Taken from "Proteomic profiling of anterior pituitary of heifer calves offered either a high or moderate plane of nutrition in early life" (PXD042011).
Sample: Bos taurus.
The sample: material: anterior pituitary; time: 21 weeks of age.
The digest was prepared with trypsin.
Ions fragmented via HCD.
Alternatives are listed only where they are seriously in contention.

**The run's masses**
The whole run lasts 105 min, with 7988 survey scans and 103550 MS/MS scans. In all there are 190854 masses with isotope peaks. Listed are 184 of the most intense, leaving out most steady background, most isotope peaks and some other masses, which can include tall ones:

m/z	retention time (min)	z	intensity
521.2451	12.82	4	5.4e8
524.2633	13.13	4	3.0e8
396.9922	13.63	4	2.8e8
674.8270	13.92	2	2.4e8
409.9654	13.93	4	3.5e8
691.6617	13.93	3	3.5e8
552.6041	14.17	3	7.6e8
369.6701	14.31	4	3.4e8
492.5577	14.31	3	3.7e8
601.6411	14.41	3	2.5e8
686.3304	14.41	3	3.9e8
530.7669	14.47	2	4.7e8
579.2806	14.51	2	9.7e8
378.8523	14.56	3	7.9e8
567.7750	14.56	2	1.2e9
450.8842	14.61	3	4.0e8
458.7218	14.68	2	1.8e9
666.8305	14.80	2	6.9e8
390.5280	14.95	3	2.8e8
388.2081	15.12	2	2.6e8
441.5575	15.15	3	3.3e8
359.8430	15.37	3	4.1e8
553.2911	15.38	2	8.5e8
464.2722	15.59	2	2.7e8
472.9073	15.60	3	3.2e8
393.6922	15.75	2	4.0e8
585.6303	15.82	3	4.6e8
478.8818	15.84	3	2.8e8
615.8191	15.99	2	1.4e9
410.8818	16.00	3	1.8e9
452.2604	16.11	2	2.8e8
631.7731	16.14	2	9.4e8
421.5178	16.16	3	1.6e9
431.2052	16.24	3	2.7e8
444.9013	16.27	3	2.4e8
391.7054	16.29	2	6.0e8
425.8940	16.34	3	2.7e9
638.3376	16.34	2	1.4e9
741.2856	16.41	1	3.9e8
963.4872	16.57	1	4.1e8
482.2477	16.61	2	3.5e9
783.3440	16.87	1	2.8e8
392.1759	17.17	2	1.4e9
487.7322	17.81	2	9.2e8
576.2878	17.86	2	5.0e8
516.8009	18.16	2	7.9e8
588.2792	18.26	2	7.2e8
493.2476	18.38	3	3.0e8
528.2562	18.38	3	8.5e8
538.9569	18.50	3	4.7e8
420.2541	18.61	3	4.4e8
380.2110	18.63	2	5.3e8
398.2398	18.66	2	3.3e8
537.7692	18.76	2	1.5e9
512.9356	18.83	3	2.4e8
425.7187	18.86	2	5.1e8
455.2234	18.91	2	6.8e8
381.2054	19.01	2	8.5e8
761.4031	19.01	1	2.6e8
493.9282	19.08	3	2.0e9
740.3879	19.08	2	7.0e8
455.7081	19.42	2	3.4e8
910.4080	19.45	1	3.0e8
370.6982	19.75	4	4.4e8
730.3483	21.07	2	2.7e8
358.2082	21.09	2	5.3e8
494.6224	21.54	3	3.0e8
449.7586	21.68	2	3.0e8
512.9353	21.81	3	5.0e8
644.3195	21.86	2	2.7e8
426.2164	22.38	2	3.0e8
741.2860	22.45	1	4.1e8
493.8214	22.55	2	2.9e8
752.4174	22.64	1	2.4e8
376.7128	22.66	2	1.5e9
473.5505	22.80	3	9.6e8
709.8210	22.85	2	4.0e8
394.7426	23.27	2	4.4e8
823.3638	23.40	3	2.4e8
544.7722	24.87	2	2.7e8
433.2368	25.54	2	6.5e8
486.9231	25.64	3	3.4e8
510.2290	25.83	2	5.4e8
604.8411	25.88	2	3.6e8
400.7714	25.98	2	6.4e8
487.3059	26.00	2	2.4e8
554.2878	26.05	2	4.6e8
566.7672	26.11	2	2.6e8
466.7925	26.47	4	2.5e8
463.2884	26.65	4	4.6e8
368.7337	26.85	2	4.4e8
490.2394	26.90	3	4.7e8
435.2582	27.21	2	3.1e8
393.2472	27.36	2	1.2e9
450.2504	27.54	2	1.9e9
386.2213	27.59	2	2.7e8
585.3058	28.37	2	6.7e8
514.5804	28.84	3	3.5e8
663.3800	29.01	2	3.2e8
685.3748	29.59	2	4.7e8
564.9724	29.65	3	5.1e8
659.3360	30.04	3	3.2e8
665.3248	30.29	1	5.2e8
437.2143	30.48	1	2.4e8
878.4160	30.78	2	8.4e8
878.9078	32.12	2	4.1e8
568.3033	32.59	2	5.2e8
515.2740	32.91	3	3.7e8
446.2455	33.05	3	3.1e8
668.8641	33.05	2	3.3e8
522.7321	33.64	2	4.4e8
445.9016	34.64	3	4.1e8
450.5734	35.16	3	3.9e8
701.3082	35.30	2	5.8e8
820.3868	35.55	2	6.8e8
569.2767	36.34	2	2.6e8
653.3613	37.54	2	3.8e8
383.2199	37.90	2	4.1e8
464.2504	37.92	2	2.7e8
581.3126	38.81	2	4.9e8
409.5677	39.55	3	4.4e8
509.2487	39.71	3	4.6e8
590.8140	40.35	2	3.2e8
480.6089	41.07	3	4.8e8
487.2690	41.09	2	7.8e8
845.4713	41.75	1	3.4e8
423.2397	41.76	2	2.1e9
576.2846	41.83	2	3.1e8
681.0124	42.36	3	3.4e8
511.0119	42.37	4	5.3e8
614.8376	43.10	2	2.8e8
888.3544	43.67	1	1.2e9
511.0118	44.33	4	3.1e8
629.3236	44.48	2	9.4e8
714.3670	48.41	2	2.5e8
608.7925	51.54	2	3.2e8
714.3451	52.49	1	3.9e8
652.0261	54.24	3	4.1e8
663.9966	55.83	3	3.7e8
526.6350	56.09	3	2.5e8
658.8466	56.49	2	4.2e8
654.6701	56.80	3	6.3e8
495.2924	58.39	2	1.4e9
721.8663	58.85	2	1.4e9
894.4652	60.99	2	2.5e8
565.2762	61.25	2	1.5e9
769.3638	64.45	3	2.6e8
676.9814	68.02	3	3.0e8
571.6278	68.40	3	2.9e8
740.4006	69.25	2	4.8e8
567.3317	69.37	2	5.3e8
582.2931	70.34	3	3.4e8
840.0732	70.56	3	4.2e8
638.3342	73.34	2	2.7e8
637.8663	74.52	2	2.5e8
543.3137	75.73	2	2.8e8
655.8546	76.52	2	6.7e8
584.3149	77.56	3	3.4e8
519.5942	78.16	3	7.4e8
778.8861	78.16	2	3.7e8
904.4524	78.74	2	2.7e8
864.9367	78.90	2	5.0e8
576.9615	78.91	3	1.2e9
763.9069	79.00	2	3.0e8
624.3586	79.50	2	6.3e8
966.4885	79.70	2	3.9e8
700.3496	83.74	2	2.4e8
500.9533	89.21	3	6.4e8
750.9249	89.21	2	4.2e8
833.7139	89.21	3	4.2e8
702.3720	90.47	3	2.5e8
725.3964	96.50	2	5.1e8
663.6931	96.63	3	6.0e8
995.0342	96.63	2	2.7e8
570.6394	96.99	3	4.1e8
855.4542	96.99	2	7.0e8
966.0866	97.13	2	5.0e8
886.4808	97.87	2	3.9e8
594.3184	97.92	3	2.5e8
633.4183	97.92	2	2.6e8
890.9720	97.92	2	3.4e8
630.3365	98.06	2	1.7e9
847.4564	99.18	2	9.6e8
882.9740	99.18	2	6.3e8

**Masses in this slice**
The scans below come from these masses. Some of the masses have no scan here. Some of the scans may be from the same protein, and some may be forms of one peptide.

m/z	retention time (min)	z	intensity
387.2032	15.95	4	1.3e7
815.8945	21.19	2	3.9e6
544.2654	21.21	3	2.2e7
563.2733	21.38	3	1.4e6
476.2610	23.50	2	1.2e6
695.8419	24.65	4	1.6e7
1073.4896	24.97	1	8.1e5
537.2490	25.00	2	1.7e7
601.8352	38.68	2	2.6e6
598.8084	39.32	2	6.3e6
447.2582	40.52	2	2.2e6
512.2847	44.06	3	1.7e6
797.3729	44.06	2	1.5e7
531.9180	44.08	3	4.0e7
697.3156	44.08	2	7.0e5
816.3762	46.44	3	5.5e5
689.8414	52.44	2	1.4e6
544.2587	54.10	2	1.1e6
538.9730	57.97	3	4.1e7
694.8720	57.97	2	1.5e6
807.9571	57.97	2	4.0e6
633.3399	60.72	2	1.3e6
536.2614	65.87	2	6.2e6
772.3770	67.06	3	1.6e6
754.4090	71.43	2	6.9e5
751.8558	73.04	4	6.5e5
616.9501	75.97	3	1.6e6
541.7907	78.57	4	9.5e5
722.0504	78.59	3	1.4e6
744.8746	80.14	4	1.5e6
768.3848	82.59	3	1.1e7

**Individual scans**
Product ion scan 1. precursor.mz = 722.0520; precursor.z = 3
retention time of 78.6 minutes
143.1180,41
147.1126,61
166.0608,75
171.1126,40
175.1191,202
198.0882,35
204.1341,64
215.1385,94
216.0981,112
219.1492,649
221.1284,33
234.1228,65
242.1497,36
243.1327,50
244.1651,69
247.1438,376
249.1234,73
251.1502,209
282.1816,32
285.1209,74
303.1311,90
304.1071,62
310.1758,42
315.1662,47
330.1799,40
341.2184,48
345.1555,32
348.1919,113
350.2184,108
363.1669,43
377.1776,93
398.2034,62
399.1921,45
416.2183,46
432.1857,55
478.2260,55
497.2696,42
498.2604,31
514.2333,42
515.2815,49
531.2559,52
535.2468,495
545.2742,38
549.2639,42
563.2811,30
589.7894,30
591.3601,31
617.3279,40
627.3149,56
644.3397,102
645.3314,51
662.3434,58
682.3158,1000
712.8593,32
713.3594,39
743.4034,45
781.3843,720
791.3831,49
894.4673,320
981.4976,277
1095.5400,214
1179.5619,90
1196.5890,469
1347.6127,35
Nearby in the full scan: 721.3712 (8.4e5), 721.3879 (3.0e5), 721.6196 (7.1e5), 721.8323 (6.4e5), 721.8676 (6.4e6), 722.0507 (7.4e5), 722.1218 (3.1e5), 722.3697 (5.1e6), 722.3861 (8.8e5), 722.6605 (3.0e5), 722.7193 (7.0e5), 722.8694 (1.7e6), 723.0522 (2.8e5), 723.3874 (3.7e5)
Peak identities:
* 147.1126 = y(1)+
* 204.1341 = y(2)+
* 251.1502 = b(2)+
* 350.2184 = b(3)+
* 591.3601 = b(5)+
* 791.3831 = y(7)+
* 1347.6127 = y(12)+
ID: IHVLQILGQSFHLTEEDGK, probability 90%
Likely interfering peptide: VFTNSLVFGTSDR, 2+, precursor 721.87. Ions: y(1)+ 175.1191, b(2)+ 247.1438, b(3)+ 348.1919, y(3)+ 377.1776, y(4)+ 478.2260, y(5)+ 535.2468, b(5)+ 549.2639, y(6)+ 682.3158, y(7)+ 781.3843, y(8)+ 894.4673, y(9)+ 981.4976, y(10)+ 1095.5400, y(11)+ 1196.5890

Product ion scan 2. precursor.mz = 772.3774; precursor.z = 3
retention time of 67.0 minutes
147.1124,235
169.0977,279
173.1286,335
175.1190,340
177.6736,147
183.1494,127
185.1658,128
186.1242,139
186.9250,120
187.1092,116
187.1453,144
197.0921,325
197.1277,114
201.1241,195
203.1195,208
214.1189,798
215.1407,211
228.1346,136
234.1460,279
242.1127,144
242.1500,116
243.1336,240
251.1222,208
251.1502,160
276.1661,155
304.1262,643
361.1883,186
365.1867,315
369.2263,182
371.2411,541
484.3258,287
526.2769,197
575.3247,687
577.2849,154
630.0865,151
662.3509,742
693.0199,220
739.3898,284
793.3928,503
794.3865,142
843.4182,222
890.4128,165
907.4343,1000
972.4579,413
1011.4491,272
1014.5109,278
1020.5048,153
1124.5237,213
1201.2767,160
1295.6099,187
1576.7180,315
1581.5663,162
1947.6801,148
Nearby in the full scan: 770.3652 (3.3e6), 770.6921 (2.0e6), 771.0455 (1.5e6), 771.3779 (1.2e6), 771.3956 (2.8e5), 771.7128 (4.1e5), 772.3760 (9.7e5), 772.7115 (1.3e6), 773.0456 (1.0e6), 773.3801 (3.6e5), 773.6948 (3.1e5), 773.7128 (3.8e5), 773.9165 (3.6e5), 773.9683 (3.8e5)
Peak identities:
* 147.1124 = y(1)+
* 173.1286 = internal SI-CO
* 186.1242 = a(2)+
* 197.0921 = b(2)-NH3+
* 201.1241 = internal SI
* 214.1189 = b(2)+
* 228.1346 = internal IN
* 234.1460 = y(2)+
* 242.1500 = internal QI
* 251.1502 = internal IH
* 361.1883 = b(3)+
* 365.1867 = y(3)+
* 526.2769 = internal FQIH
* 575.3247 = y(5)+
* 662.3509 = y(6)+
* 739.3898 = b(6)+
* 793.3928 = y(7)+
* 890.4128 = y(8)-NH3+
* 907.4343 = y(8)+
* 1020.5048 = y(9)+
* 1295.6099 = b(12)+
* 1576.7180 = y(15)+
ID: VNFQIHPEGGESINMSPLMSK, probability 99%

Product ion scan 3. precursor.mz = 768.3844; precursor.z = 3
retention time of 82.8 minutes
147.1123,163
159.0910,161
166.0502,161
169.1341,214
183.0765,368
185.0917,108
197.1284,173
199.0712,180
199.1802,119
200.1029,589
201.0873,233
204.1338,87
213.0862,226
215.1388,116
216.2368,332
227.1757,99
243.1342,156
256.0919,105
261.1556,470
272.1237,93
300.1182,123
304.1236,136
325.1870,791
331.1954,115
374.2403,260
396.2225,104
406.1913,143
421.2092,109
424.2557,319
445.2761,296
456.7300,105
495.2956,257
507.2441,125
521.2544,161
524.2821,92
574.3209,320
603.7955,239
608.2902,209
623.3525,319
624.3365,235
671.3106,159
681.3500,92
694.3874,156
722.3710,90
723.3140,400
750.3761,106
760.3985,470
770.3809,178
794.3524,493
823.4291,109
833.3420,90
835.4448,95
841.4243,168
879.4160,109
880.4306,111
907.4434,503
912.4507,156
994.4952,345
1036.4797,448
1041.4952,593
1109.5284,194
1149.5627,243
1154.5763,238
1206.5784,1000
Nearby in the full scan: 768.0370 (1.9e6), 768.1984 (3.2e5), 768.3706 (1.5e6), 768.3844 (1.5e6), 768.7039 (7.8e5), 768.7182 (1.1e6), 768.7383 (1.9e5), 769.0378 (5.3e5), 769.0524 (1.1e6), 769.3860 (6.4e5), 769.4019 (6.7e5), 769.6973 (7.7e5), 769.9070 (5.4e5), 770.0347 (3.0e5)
Peak identities:
* 147.1123 = y(1)+
* 272.1237 = internal AAE
* 406.1913 = y(4)+
* 421.2092 = b(8)++
* 456.7300 = b(9)++
* 507.2441 = y(5)+
* 521.2544 = b(10)++
* 608.2902 = y(6)+
* 671.3106 = b(6)+
* 723.3140 = y(7)+
* 770.3809 = b(7)+
* 794.3524 = y(8)+
* 841.4243 = b(8)+
* 907.4434 = y(9)+
* 912.4507 = b(9)+
* 1036.4797 = y(10)+
* 1041.4952 = b(10)+
* 1149.5627 = y(11)+
* 1154.5763 = b(11)+
ID: AREDAQVAAEILEIADTTSGDK, probability 99%
Likely interfering peptide: AQPVQVAEGSEPDSFWEALGGK, 3+, precursor 768.04. Ions: b(2)+ 200.1029, y(2)+ 204.1338, y(3)+ 261.1556, y(4)+ 374.2403, b(4)+ 396.2225, y(5)+ 445.2761, b(5)+ 524.2821, y(6)+ 574.3209, b(6)+ 623.3525, b(7)+ 694.3874, y(7)+ 760.3985, b(8)+ 823.4291, y(9)+ 994.4952, y(10)+ 1109.5284, y(11)+ 1206.5784

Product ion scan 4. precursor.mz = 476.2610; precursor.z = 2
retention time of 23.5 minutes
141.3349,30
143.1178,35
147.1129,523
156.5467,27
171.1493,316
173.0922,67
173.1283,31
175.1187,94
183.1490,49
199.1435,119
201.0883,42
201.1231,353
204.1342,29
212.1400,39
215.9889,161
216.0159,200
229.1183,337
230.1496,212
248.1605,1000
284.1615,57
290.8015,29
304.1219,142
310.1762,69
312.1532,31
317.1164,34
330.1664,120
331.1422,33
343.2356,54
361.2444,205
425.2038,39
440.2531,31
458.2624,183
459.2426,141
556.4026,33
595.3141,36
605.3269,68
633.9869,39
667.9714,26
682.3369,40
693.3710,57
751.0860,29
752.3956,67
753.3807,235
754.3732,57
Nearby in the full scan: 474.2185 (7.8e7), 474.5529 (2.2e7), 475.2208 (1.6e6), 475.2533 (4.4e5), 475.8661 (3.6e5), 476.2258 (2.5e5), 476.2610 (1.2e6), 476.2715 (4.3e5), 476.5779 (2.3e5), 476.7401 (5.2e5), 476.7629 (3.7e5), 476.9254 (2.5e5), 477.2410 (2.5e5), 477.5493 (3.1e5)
Peak identities:
* 147.1129 = y(1)+
* 171.1493 = a(2)+
* 199.1435 = b(2)+
* 310.1762 = y(2)+
* 425.2038 = y(3)+
* 595.3141 = y(5)+
* 682.3369 = y(6)+
* 753.3807 = y(7)+
ID: VVASGLDYK, probability 99%

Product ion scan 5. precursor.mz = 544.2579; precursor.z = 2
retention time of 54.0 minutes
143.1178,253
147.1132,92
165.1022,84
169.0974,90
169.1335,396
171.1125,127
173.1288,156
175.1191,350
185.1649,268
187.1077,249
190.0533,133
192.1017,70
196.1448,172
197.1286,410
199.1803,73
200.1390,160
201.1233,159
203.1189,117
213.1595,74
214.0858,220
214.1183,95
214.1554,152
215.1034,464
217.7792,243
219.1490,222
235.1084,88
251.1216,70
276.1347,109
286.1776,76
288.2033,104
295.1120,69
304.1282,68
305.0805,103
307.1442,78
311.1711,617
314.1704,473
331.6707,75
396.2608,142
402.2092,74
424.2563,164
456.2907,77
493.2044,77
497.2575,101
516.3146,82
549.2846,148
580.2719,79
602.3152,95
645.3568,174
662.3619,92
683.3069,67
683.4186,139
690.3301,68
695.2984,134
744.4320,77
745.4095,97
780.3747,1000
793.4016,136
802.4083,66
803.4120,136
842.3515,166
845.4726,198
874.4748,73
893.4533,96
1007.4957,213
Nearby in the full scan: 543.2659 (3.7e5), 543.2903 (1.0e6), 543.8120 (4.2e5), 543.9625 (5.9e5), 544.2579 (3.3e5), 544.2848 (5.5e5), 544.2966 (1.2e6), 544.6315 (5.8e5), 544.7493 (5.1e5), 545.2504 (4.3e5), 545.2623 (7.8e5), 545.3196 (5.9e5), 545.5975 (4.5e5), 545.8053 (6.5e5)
Peak identities:
* 175.1191 = y(1)+
* 295.1120 = b(2)+
* 549.2846 = y(4)+
* 662.3619 = y(5)+
* 793.4016 = y(6)+
ID: FM[Oxidation]MILC[Carbamidomethyl]TR, probability 90%
Likely interfering peptide: VDVIPVNLPGEHGQR, 3+, precursor 543.96. Ions: b(2)+ 215.1034, b(3)+ 314.1704, y(4)+ 497.2575, y(7)+ 780.3747, y(8)+ 893.4533, y(9)+ 1007.4957

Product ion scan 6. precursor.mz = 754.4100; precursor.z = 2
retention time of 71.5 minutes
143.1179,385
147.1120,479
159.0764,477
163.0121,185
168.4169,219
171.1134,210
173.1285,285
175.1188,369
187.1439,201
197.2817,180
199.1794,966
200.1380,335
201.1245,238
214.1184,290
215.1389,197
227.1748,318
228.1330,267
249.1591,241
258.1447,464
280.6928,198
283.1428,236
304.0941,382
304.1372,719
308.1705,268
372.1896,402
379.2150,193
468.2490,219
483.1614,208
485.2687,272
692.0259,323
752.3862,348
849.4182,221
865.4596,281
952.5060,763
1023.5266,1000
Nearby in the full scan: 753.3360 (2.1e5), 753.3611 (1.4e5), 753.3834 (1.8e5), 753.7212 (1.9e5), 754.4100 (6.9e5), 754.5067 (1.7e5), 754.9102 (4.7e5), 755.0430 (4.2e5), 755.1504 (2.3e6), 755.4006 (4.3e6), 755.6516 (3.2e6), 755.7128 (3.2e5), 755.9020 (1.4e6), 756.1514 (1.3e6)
Peak identities:
* 147.1120 = y(1)+
* 159.0764 = b(2)+
* 258.1447 = b(3)+
* 372.1896 = b(4)+
* 468.2490 = b(5)-NH3+
* 485.2687 = b(5)+
* 752.3862 = y(6)+
* 952.5060 = y(8)+
* 1023.5266 = y(9)+
ID: SAVNIASIQNYLSK, probability 99%

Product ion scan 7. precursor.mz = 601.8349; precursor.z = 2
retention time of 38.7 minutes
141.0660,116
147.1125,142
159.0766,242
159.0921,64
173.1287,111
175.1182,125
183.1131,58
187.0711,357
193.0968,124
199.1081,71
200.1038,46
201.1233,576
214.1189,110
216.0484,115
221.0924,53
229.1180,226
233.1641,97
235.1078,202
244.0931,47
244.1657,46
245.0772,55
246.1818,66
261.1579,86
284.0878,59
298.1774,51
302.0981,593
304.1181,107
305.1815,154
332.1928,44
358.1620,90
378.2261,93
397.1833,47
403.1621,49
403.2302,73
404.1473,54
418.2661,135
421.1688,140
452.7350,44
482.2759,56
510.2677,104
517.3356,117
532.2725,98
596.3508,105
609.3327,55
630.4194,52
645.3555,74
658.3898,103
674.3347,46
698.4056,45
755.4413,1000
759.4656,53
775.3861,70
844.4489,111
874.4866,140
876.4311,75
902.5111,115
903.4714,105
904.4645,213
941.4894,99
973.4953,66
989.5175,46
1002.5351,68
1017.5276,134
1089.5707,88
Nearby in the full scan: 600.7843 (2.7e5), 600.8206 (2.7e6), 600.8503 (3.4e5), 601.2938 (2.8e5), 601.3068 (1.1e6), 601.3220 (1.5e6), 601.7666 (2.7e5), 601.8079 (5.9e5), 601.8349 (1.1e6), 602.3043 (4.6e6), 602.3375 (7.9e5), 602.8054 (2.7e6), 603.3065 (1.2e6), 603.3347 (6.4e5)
Peak identities:
* 147.1125 = y(1)+
* 173.1287 = a(2)+
* 183.1131 = b(2)-H2O+
* 201.1233 = b(2)+
* 305.1815 = y(3)+
* 418.2661 = y(4)+
* 517.3356 = y(5)+
* 630.4194 = y(6)+
* 759.4656 = y(7)+
* 874.4866 = y(8)+
* 1002.5351 = y(9)+
* 1089.5707 = y(10)+
ID: LSQDEIVLGTK, probability 99%
Likely interfering peptide: DLEAQIEAANK, 2+, precursor 601.31. Ions: b(2)+ 229.1180, y(2)+ 261.1579, y(3)+ 332.1928, b(3)+ 358.1620, y(4)+ 403.2302, y(5)+ 532.2725, y(6)+ 645.3555, y(8)+ 844.4489, y(9)+ 973.4953

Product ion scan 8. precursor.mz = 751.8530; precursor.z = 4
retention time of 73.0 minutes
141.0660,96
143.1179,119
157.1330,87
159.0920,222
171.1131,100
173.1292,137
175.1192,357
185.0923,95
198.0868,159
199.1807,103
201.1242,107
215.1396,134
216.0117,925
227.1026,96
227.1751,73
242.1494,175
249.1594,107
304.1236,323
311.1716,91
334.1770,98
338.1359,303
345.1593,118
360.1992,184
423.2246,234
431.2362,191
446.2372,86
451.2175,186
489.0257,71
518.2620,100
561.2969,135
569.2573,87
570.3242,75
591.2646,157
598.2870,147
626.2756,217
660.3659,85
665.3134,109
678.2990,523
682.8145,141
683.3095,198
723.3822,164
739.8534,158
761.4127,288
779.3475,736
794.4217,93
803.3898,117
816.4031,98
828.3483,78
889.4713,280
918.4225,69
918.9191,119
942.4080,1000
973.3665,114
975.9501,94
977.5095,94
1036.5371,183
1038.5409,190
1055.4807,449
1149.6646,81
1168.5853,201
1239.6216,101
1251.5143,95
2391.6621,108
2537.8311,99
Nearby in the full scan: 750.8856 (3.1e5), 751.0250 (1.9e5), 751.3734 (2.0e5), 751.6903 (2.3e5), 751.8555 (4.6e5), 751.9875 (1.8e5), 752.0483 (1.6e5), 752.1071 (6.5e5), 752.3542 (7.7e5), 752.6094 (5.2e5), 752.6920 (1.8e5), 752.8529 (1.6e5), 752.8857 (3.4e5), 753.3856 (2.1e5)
Peak identities:
* 175.1192 = y(1)+
* 242.1494 = internal GAL
* 345.1593 = internal C[Carbamidomethyl]AL
* 360.1992 = y(3)+
* 431.2362 = y(4)+
* 591.2646 = y(5)+
* 626.2756 = b(11)++
* 678.2990 = y(6)+
* 682.8145 = b(12)++
* 779.3475 = y(7)+
* 803.3898 = b(14)++
* 918.9191 = b(16)++
* 942.4080 = y(8)+
* 1055.4807 = y(9)+
* 1168.5853 = y(10)+
* 1239.6216 = y(11)+
* 1251.5143 = b(11)+
ID: HDDRLNEENGALLQC[Carbamidomethyl]ALLYTSC[Carbamidomethyl]AGQR, probability 99%

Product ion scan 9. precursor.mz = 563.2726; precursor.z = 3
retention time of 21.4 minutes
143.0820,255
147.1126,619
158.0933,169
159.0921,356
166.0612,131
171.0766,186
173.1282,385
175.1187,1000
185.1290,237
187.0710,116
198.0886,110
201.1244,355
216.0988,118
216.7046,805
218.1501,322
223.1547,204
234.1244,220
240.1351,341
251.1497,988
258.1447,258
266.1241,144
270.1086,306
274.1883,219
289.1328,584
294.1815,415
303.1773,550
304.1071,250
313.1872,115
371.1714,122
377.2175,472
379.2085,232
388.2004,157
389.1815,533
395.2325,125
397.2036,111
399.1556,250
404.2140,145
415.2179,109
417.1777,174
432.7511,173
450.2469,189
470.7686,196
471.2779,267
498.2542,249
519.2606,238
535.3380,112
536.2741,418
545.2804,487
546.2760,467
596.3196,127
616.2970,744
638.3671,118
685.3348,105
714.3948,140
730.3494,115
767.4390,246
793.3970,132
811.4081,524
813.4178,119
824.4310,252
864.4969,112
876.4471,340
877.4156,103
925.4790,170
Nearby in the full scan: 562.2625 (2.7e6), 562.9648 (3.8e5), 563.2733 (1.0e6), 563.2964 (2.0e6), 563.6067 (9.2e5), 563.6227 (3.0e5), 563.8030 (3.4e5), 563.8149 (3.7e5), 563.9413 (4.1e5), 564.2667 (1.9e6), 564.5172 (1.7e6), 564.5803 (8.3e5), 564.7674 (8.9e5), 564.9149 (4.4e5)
Peak identities:
* 147.1126 = y(1)+
* 198.0886 = b(2)-H2O+
* 201.1244 = y(2)-NH3+
* 216.0988 = b(2)+
* 218.1501 = y(2)+
* 397.2036 = b(8)-H2O++
* 404.2140 = y(4)+
* 616.2970 = y(6)+
* 730.3494 = y(7)+
* 793.3970 = b(8)-H2O+
* 811.4081 = b(8)+
* 877.4156 = y(8)+
ID: [Carbamidomethyl]-GTVRPAGDFNPDADAK, probability 40%; or other, probability 60%

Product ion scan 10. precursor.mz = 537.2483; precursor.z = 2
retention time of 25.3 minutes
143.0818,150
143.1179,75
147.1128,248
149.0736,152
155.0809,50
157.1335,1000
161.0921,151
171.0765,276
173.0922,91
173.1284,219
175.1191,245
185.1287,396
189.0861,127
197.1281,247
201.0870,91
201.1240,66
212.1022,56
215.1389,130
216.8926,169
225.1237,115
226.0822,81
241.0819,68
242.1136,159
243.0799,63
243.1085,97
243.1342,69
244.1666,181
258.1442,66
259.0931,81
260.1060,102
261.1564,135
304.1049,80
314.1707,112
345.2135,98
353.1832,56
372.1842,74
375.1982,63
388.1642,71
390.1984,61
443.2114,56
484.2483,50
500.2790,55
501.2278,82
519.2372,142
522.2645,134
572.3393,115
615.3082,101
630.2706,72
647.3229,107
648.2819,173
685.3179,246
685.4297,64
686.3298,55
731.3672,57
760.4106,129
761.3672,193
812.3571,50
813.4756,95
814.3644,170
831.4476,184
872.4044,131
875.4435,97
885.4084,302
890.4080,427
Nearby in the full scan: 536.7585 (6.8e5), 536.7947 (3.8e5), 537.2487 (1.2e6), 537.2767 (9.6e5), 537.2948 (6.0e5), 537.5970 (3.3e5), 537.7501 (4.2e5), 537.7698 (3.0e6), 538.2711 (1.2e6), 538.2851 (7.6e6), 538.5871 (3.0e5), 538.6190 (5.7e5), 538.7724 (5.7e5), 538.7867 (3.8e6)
Peak identities:
* 161.0921 = a(2)+
* 171.0765 = b(2)-H2O+
* 175.1191 = y(1)+
* 189.0861 = b(2)+
* 242.1136 = b(3)-H2O+
* 375.1982 = y(3)+
* 443.2114 = y(7)++
* 522.2645 = y(4)+
* 685.3179 = y(5)+
* 814.3644 = y(6)+
* 885.4084 = y(7)+
ID: STAEYFAER, probability 99%
Likely interfering peptide: AIEIEEENK, 2+, precursor 537.77. Ions: y(1)+ 147.1128, b(2)+ 185.1287, y(2)+ 261.1564, b(3)+ 314.1707, y(3)+ 390.1984, y(4)+ 519.2372, y(5)+ 648.2819, y(6)+ 761.3672, y(7)+ 890.4080

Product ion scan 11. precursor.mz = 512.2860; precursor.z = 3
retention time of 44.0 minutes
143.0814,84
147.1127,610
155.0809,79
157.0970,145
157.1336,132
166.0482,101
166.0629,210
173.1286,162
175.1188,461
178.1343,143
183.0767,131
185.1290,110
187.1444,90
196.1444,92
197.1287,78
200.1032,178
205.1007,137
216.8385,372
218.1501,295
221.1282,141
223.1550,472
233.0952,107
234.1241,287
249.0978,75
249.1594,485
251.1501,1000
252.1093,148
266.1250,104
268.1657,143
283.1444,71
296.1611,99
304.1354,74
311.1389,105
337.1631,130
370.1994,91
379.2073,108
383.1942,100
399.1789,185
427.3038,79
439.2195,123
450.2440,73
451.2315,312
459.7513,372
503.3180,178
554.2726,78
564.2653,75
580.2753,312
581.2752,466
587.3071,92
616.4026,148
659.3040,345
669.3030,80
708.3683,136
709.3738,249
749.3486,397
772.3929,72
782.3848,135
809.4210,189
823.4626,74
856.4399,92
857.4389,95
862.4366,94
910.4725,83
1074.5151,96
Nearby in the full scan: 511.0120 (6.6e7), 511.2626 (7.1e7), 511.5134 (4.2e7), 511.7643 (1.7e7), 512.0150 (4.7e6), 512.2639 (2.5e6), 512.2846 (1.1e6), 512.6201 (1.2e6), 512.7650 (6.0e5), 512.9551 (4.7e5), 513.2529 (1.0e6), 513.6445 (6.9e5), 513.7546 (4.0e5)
Peak identities:
* 147.1127 = y(1)+
* 218.1501 = y(2)+
* 223.1550 = a(2)+
* 251.1501 = b(2)+
* 503.3180 = y(5)+
* 554.2726 = b(5)+
* 616.4026 = y(6)+
* 782.3848 = b(7)+
ID: LHTMALDHITAIAK, probability 99%
Likely interfering peptide: AQHLHQLAADTFKEFER, 4+, precursor 511.01. Ions: y(1)+ 175.1188, b(2)+ 200.1032, b(3)+ 337.1631, b(4)+ 450.2440, y(3)+ 451.2315, y(4)+ 580.2753, b(5)+ 587.3071, y(5)+ 708.3683

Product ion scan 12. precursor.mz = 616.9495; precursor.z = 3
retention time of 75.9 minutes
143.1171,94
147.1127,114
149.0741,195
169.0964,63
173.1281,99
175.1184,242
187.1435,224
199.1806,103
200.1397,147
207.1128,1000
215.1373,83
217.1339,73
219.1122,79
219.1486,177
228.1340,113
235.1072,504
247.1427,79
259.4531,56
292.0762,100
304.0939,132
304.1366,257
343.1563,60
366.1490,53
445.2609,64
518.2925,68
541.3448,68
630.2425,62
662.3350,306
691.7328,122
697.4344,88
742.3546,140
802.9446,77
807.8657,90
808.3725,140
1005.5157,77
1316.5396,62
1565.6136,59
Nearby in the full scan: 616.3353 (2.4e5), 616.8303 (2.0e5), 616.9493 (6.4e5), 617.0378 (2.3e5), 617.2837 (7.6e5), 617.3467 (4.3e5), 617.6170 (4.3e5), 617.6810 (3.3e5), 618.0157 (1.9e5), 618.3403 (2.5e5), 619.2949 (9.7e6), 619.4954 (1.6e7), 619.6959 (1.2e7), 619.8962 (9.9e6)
Peak identities:
* 175.1184 = y(1)+
* 207.1128 = a(2)+
* 219.1486 = internal FV-CO
* 235.1072 = b(2)+
* 247.1427 = internal FV
* 292.0762 = internal MC[Carbamidomethyl]
* 366.1490 = b(3)+
* 445.2609 = y(4)+
* 662.3350 = y(11)++
* 742.3546 = y(12)++
* 807.8657 = y(13)++
* 808.3725 = y(13)++ iso1
ID: AYMC[Carbamidomethyl]PFMQFVEGGRR, probability 90%

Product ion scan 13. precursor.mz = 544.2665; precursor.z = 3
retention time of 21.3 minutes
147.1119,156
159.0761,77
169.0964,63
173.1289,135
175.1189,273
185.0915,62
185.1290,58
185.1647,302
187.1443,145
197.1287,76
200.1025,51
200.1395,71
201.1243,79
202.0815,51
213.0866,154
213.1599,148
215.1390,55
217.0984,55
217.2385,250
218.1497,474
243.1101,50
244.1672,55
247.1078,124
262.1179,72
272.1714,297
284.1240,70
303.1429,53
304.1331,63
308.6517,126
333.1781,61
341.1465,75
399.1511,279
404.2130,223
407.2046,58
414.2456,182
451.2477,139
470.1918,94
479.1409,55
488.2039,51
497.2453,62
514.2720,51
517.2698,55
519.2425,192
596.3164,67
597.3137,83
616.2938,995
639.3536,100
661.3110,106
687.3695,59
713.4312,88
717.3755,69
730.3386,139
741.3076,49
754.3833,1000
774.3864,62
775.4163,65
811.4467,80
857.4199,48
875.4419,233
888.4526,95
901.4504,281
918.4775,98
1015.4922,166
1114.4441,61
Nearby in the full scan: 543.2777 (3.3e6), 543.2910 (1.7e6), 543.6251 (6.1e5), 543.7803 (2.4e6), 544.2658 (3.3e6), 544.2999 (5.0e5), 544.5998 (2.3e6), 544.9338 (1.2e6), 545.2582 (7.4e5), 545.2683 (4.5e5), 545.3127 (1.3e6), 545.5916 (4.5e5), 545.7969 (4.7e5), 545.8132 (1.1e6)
Peak identities:
* 147.1119 = y(1)+
* 159.0761 = b(2)+
* 169.0964 = internal PA
* 185.0915 = internal PD-CO
* 200.1395 = y(2)-H2O+
* 201.1243 = y(2)-NH3+
* 213.0866 = internal PD
* 218.1497 = y(2)+
* 262.1179 = internal FN
* 284.1240 = internal PDA
* 308.6517 = y(6)++
* 333.1781 = y(3)+
* 341.1465 = internal PAGD
* 399.1511 = internal PDAD
* 404.2130 = y(4)+
* 414.2456 = b(4)+
* 488.2039 = y(9)-NH3++
* 519.2425 = y(5)+
* 616.2938 = y(6)+
* 639.3536 = b(7)+
* 730.3386 = y(7)+
* 754.3833 = b(8)+
* 901.4504 = b(9)+
* 1015.4922 = b(10)+
ID: GTVRPAGDFNPDADAK, probability 99%

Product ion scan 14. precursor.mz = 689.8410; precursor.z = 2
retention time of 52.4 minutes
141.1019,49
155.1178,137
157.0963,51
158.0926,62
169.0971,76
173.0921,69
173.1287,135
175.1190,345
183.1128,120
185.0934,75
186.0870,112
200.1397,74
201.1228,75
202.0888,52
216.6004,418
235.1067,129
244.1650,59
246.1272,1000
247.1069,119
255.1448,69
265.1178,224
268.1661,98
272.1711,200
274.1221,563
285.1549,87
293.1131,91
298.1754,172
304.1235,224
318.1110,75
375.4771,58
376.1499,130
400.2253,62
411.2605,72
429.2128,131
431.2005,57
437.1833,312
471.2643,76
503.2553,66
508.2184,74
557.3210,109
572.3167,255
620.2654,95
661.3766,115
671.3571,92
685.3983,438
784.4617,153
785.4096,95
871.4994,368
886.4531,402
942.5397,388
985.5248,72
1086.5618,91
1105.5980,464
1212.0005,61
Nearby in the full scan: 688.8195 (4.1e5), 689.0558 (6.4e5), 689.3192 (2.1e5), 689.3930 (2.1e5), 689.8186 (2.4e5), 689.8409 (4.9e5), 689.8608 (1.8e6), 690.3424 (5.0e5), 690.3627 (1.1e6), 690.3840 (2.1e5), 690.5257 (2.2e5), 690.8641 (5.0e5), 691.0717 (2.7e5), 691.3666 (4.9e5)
Peak identities:
* 158.0926 = y(1)-NH3+
* 175.1190 = y(1)+
* 265.1178 = a(2)+
* 293.1131 = b(2)+
* 376.1499 = b(3)-H2O+
* 557.3210 = y(4)+
* 671.3571 = y(5)+
* 785.4096 = y(6)+
* 886.4531 = y(7)+
* 985.5248 = y(8)+
* 1086.5618 = y(9)+
ID: EYTVTNNPWVR, probability 99%
Likely interfering peptide: C[Carbamidomethyl]LYASVLTAQPR, 2+, precursor 689.86. Ions: y(2)+ 272.1711, b(2)+ 274.1221, b(3)+ 437.1833, y(4)+ 471.2643, y(5)+ 572.3167, y(6)+ 685.3983, y(8)+ 871.4994, y(9)+ 942.5397, y(10)+ 1105.5980

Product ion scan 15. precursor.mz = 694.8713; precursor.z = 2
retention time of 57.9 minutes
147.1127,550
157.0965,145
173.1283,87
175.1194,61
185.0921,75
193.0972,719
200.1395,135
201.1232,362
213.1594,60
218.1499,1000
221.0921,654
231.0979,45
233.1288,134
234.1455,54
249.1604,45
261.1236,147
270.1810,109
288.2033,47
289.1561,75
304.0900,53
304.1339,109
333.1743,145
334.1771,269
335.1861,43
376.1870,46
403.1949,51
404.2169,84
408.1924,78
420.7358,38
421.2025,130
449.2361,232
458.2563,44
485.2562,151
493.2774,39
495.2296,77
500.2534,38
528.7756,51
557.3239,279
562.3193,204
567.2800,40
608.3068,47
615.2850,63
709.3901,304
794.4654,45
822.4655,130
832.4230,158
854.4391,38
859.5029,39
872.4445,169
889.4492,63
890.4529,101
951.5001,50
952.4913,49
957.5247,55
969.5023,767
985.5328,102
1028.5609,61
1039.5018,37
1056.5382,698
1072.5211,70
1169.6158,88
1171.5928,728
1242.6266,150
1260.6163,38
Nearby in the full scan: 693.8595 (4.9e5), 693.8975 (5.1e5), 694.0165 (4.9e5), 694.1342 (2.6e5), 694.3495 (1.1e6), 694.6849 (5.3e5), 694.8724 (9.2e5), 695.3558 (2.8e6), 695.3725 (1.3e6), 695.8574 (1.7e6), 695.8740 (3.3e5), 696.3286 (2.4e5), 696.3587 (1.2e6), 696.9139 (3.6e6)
Peak identities:
* 147.1127 = y(1)+
* 157.0965 = b(2)+
* 200.1395 = y(2)-H2O+
* 201.1232 = y(2)-NH3+
* 218.1499 = y(2)+
* 270.1810 = b(3)+
* 333.1743 = y(3)+
* 403.1949 = internal PAYA
* 404.2169 = y(4)+
* 408.1924 = y(8)-NH3++
* 458.2563 = internal GLMR
* 493.2774 = b(9)++
* 500.2534 = internal PPAYA
* 557.3239 = b(5)+
* 567.2800 = y(5)+
* 608.3068 = y(11)-NH3++
* 794.4654 = a(8)+
* 822.4655 = b(8)+
* 832.4230 = y(8)+
* 985.5328 = b(9)+
* 1171.5928 = b(11)+
* 1242.6266 = b(12)+
ID: VGLMRPPAYADAK, probability 99%

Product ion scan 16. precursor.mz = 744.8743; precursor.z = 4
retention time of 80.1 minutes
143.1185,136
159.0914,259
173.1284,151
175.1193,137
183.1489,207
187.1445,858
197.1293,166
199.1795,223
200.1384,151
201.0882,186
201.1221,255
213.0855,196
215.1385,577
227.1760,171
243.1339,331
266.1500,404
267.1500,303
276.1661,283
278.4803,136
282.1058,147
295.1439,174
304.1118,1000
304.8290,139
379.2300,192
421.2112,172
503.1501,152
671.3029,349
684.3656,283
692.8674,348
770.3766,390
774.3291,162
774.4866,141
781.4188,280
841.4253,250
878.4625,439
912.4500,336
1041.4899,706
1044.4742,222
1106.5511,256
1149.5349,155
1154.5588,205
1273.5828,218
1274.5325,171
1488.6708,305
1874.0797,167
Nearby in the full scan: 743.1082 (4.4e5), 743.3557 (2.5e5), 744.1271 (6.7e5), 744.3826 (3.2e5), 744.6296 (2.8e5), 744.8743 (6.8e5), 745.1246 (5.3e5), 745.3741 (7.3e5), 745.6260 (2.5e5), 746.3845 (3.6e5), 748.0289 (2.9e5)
Compared with scan 3, the neutral mass is about 673.34 Da heavier. Shared peaks include that scan's b(6)+, b(7)+, b(8)+, b(8)++, b(9)+, b(10)+ and b(11)+.
Peak identities:
* 175.1193 = y(1)+
* 276.1661 = y(2)+
* 421.2112 = b(8)++
* 671.3029 = b(6)+
* 770.3766 = b(7)+
* 841.4253 = b(8)+
* 912.4500 = b(9)+
* 1041.4899 = b(10)+
* 1154.5588 = b(11)+
ID: AREDAQVAAEILEIADTTSGDKSSLETR, probability 90%

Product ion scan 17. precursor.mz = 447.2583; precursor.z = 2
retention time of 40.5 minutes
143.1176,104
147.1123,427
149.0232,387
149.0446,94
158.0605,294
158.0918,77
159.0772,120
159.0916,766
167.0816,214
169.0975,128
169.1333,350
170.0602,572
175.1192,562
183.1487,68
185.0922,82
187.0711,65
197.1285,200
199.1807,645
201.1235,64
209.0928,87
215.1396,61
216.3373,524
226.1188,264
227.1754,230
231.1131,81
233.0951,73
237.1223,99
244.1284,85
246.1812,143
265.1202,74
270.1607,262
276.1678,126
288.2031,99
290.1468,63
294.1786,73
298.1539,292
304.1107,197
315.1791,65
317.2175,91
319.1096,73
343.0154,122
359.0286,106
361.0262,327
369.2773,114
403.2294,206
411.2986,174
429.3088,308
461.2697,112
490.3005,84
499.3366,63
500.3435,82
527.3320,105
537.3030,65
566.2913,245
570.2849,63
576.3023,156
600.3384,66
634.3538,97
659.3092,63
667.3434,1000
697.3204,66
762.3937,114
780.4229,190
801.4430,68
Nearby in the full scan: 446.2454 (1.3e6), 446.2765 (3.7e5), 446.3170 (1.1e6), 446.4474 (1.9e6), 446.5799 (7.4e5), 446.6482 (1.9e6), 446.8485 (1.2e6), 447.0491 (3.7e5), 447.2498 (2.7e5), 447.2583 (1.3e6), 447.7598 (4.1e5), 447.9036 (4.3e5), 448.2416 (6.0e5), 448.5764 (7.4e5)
Peak identities:
* 158.0918 = y(1)-NH3+
* 175.1192 = y(1)+
* 199.1807 = a(2)+
* 227.1754 = b(2)+
* 290.1468 = y(2)+
* 403.2294 = y(3)+
* 566.2913 = y(4)+
* 667.3434 = y(5)+
* 780.4229 = y(6)+
ID: LLTYLDR, probability 99%

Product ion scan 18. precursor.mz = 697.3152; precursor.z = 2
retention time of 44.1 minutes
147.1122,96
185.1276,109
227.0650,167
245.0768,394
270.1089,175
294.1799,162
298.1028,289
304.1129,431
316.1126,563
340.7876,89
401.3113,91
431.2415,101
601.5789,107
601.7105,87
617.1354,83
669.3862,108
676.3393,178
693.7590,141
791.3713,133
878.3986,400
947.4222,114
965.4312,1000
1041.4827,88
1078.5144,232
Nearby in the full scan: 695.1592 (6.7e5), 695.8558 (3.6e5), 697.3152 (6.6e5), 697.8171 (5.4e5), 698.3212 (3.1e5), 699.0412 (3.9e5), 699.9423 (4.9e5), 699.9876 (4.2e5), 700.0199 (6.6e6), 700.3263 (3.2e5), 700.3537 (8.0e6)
Peak identities:
* 147.1122 = y(1)+
* 185.1276 = internal AL
* 227.0650 = b(2)-H2O+
* 245.0768 = b(2)+
* 294.1799 = y(2)+
* 298.1028 = b(3)-H2O+
* 304.1129 = internal SDT
* 316.1126 = b(3)+
* 431.2415 = y(3)+
* 676.3393 = y(6)+
* 791.3713 = y(7)+
* 878.3986 = y(8)+
* 947.4222 = y(9)-H2O+
* 965.4312 = y(9)+
* 1078.5144 = y(10)+
ID: EDALSSDTSGHFK, probability 99%

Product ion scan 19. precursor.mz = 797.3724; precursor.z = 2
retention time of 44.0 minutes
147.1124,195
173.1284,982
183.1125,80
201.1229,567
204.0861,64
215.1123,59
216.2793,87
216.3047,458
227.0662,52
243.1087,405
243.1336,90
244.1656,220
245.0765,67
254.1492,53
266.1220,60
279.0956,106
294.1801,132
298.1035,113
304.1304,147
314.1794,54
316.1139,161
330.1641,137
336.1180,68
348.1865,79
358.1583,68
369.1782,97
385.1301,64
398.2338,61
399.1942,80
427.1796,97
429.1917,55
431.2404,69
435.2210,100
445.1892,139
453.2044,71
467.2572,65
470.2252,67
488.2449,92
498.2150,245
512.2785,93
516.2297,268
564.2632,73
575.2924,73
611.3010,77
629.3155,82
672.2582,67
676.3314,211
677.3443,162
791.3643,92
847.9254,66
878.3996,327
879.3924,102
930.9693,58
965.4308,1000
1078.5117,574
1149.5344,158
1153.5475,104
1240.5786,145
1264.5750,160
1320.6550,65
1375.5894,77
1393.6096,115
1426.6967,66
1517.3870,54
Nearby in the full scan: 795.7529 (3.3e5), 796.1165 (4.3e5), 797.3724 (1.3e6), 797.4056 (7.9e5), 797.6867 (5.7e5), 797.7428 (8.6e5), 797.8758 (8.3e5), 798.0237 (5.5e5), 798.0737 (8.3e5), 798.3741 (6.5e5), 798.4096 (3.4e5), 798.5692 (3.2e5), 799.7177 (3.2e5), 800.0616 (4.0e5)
Compared with scan 18, the neutral mass is about 200.11 Da heavier. The two peak together, so the shorter may have broken off the longer in the ion source. Recurring here: scan 18's y(1)+, y(2)+, y(3)+, y(6)+, y(7)+, y(8)+, y(9)+ and y(10)+. Shifted by that mass: that scan's b(2)+ to 445.1892 (b(4)+ here), b(3)+ to 516.2297 (b(5)+ here).
Peak identities:
* 147.1124 = y(1)+
* 173.1284 = a(2)+
* 183.1125 = b(2)-H2O+
* 201.1229 = b(2)+
* 227.0662 = internal ED-H2O
* 243.1336 = internal LE
* 245.0765 = internal ED
* 294.1801 = y(2)+
* 298.1035 = internal EDA-H2O
* 316.1139 = internal EDA
* 330.1641 = b(3)+
* 358.1583 = internal LED
* 427.1796 = b(4)-H2O+
* 431.2404 = y(3)+
* 445.1892 = b(4)+
* 498.2150 = b(5)-H2O+
* 516.2297 = b(5)+
* 575.2924 = y(5)+
* 611.3010 = b(6)-H2O+
* 629.3155 = b(6)+
* 676.3314 = y(6)+
* 791.3643 = y(7)+
* 878.3996 = y(8)+
* 965.4308 = y(9)+
* 1078.5117 = y(10)+
* 1149.5344 = y(11)+
* 1264.5750 = y(12)+
* 1375.5894 = y(13)-H2O+
* 1393.6096 = y(13)+
ID: SLEDALSSDTSGHFK, probability 99%
Likely interfering peptide: GGQVGLQGPGLSVSGPQGHLESGSGK, 3+, precursor 797.41. Ions: b(3)+ 243.1087, y(4)+ 348.1865, b(5)+ 399.1942, y(5)+ 435.2210, b(6)+ 512.2785, y(6)+ 564.2632, y(7)+ 677.3443

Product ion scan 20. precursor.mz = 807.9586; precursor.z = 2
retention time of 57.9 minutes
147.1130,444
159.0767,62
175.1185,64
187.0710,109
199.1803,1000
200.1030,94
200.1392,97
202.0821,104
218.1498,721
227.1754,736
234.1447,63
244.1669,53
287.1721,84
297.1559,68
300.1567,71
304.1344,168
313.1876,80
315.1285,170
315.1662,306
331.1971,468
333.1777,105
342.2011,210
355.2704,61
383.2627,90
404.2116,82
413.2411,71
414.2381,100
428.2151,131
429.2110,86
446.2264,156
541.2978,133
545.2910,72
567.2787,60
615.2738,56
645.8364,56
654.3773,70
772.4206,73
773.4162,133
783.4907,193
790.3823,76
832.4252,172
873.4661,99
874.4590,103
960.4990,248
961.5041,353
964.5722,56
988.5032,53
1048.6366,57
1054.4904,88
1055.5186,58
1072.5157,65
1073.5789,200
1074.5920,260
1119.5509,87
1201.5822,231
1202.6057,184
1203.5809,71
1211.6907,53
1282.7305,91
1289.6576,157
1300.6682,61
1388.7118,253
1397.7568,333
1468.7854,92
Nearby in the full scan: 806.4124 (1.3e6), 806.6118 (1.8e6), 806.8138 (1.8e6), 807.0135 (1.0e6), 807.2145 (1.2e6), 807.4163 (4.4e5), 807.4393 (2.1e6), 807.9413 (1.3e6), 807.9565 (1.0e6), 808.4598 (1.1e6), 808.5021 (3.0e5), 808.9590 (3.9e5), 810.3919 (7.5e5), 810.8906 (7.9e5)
Compared with scan 15, the neutral mass is about 226.17 Da heavier. The two peak together, so the shorter may have broken off the longer in the ion source. Recurring here: scan 15's y(1)+, y(2)+, y(3)+, y(4)+, y(5)+ and y(8)+. Moved by the same mass: scan 15's b(2)+ to 383.2627 (b(4)+ here), b(5)+ to 783.4907 (b(7)+ here), b(8)+ to 1048.6366 (b(10)+ here), b(9)+ to 1211.6907 (b(11)+ here), b(11)+ to 1397.7568 (b(13)+ here).
Peak identities:
* 147.1130 = y(1)+
* 159.0767 = internal AD-CO
* 187.0710 = internal AD
* 199.1803 = a(2)+
* 200.1392 = y(2)-H2O+
* 218.1498 = y(2)+
* 227.1754 = b(2)+
* 315.1662 = y(3)-H2O+
* 333.1777 = y(3)+
* 355.2704 = a(4)+
* 383.2627 = b(4)+
* 404.2116 = y(4)+
* 429.2110 = internal PPAY
* 567.2787 = y(5)+
* 615.2738 = internal PPAYAD
* 783.4907 = b(7)+
* 832.4252 = y(8)+
* 988.5032 = y(9)+
* 1048.6366 = b(10)+
* 1119.5509 = y(10)+
* 1211.6907 = b(11)+
* 1282.7305 = b(12)+
* 1289.6576 = y(12)+
* 1388.7118 = y(13)+
* 1397.7568 = b(13)+
* 1468.7854 = b(14)+
ID: LIVGLMRPPAYADAK, probability 99%
Likely interfering peptide: LLDAQLSTGGIVDPSK, 2+, precursor 807.44. Ions: y(2)+ 234.1447, y(3)+ 331.1971, b(3)+ 342.2011, b(4)+ 413.2411, y(4)+ 446.2264, b(5)+ 541.2978, y(5)+ 545.2910, b(6)+ 654.3773, y(8)+ 772.4206, y(9)+ 873.4661, y(10)+ 960.4990, y(11)+ 1073.5789

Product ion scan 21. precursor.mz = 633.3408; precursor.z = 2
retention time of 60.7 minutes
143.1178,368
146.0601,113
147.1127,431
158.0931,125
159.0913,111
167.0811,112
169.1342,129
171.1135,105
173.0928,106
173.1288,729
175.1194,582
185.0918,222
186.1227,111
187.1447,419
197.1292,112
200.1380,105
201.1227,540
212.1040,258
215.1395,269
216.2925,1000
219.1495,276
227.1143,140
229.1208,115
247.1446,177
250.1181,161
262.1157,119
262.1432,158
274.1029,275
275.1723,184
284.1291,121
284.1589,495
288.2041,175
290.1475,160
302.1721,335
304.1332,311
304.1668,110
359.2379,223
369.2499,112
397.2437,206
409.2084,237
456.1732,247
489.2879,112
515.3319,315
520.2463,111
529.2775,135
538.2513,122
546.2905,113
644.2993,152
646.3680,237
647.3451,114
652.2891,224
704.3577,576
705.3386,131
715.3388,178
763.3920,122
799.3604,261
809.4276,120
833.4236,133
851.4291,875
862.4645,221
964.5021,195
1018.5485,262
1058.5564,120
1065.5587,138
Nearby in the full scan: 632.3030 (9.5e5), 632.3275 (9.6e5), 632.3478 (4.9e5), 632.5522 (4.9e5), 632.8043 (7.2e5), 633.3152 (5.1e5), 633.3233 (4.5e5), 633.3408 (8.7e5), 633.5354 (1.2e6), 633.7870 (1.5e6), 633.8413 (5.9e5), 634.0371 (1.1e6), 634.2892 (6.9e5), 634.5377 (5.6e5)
Peak identities:
* 147.1127 = y(1)+
* 173.1288 = a(2)+
* 201.1227 = b(2)+
* 274.1029 = internal TGD
* 284.1589 = b(3)-H2O+
* 302.1721 = b(3)+
* 397.2437 = b(4)-H2O+
* 546.2905 = y(5)+
* 647.3451 = y(6)+
* 704.3577 = y(7)+
* 833.4236 = y(8)-H2O+
* 851.4291 = y(8)+
* 964.5021 = y(9)+
* 1065.5587 = y(10)+
ID: SLTIFGTGDNLK, probability 99%

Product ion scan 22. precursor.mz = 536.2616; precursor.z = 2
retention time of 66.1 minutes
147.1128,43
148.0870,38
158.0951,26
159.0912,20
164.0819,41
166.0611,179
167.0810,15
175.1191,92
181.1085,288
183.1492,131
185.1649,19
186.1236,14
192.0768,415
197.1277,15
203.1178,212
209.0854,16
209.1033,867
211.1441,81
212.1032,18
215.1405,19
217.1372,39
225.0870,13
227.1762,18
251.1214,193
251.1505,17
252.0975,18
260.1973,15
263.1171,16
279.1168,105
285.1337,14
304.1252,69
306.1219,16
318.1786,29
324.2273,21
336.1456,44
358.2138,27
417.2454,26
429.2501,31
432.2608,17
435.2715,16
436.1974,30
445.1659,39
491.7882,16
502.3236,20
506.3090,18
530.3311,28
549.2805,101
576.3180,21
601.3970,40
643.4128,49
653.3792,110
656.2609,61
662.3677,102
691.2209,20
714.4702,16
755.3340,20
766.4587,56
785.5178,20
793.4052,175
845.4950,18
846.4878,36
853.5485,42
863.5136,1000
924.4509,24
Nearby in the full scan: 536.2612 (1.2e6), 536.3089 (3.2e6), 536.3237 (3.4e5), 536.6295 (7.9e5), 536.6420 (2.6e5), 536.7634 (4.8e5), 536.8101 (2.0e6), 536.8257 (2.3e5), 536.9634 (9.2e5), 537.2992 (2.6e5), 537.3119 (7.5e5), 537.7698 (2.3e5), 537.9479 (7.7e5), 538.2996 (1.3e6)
Compared with scan 5, this peptide measures about 15.99 Da lighter. Recurring here: that scan's y(1)+, y(4)+, y(5)+ and y(6)+. Shifted by that mass: scan 5's b(2)+ to 279.1168.
Peak identities:
* 158.0951 = y(1)-NH3+
* 175.1191 = y(1)+
* 251.1214 = a(2)+
* 279.1168 = b(2)+
* 436.1974 = y(3)+
* 549.2805 = y(4)+
* 662.3677 = y(5)+
* 793.4052 = y(6)+
* 924.4509 = y(7)+
ID: FMMILC[Carbamidomethyl]TR, probability 99%

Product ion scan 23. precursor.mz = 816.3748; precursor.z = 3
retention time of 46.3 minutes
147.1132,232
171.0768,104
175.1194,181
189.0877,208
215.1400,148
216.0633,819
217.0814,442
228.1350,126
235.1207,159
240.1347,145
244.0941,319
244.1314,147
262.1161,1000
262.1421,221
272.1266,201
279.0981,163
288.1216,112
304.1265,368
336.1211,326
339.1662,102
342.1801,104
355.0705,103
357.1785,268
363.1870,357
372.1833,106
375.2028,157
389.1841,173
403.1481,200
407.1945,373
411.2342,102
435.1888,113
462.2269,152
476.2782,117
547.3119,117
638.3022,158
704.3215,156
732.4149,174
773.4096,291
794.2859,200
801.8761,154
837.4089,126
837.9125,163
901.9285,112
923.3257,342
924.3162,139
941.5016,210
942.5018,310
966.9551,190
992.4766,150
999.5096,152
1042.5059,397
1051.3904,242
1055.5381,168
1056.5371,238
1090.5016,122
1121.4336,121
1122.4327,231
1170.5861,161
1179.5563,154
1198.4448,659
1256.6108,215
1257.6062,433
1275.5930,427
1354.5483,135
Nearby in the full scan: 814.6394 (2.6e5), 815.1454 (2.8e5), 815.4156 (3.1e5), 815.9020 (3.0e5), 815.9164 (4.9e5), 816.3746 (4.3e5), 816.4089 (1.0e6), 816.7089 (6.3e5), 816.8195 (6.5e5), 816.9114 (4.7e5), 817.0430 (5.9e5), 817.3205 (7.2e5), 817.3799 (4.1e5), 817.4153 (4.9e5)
Peak identities:
* 175.1194 = y(1)+
* 189.0877 = a(2)+
* 217.0814 = b(2)+
* 288.1216 = b(3)+
* 403.1481 = b(4)+
* 732.4149 = y(7)+
* 837.4089 = y(17)++
* 837.9125 = y(17)++ iso1
* 901.9285 = y(18)++
ID: SEADLEEAGPAAEWSGDGSGSLRR, probability 90%

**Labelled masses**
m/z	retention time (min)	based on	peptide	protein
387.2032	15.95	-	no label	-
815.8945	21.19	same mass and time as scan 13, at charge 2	GTVRPAGDFNPDADAK	ANXA6
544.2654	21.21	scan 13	GTVRPAGDFNPDADAK	ANXA6
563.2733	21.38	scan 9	[Carbamidomethyl]-GTVRPAGDFNPDADAK (only a guess)	ANXA6, if the peptide is right
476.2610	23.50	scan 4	VVASGLDYK	NBAS
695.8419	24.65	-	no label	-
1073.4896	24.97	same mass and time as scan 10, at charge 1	STAEYFAER	ANXA6
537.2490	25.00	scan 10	STAEYFAER	ANXA6
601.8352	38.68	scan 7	LSQDEIVLGTK	KLC2
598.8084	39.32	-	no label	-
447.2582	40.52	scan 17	LLTYLDR	NBAS
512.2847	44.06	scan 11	LHTMALDHITAIAK	NBAS
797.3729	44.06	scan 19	SLEDALSSDTSGHFK	ANXA6
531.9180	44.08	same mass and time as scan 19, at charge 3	SLEDALSSDTSGHFK	ANXA6
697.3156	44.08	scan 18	EDALSSDTSGHFK	ANXA6
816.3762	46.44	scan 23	SEADLEEAGPAAEWSGDGSGSLRR	KLC2
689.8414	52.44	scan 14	EYTVTNNPWVR	NBAS
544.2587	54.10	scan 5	FM[Oxidation]MILC[Carbamidomethyl]TR	ANXA6
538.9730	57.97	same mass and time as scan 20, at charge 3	LIVGLMRPPAYADAK	ANXA6
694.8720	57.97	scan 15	VGLMRPPAYADAK	ANXA6
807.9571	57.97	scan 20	LIVGLMRPPAYADAK	ANXA6
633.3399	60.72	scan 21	SLTIFGTGDNLK	UPF0415 protein C7orf25 homolog (Q1LZE8)
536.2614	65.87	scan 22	FMMILC[Carbamidomethyl]TR	ANXA6
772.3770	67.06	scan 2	VNFQIHPEGGESINMSPLMSK	NBAS
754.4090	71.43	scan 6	SAVNIASIQNYLSK	NBAS
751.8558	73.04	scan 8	HDDRLNEENGALLQC[Carbamidomethyl]ALLYTSC[Carbamidomethyl]AGQR	SEC24C
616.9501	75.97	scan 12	AYMC[Carbamidomethyl]PFMQFVEGGRR	SEC24C
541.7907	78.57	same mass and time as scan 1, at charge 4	IHVLQILGQSFHLTEEDGK	NBAS
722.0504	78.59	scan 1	IHVLQILGQSFHLTEEDGK	NBAS
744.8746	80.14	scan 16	AREDAQVAAEILEIADTTSGDKSSLETR	ANXA6
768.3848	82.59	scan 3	AREDAQVAAEILEIADTTSGDK	ANXA6

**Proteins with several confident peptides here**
- Scans 1, 2, 4, 6, 11, 14 and 17: 7 peptides of NBAS subunit of NRZ tethering complex (NBAS, A0A3Q1MF39). These scans cover residues 553-566, 677-683, 1146-1166, 1571-1579, 1885-1903, 1967-1977 and 2045-2058 of its 2149 residues.
- Scans 3, 5, 10, 13, 15, 16, 18, 19, 20 and 22: 9 peptides of Annexin A6 (ANXA6, P79134). These scans cover residues 85-99, 251-259, 355-370, 484-498 and 519-554 of its 673 residues. Scan 9 may belong here too.
- Scans 7 and 23: 2 peptides of Kinesin light chain (KLC2, Q08DH4). These scans cover residues 12-22 and 519-542 of its 622 residues.
- Scans 8 and 12: 2 peptides of SEC24 homolog C, COPII coat complex component (SEC24C, E1BIU0). These scans cover residues 453-467 and 818-843 of its 1117 residues.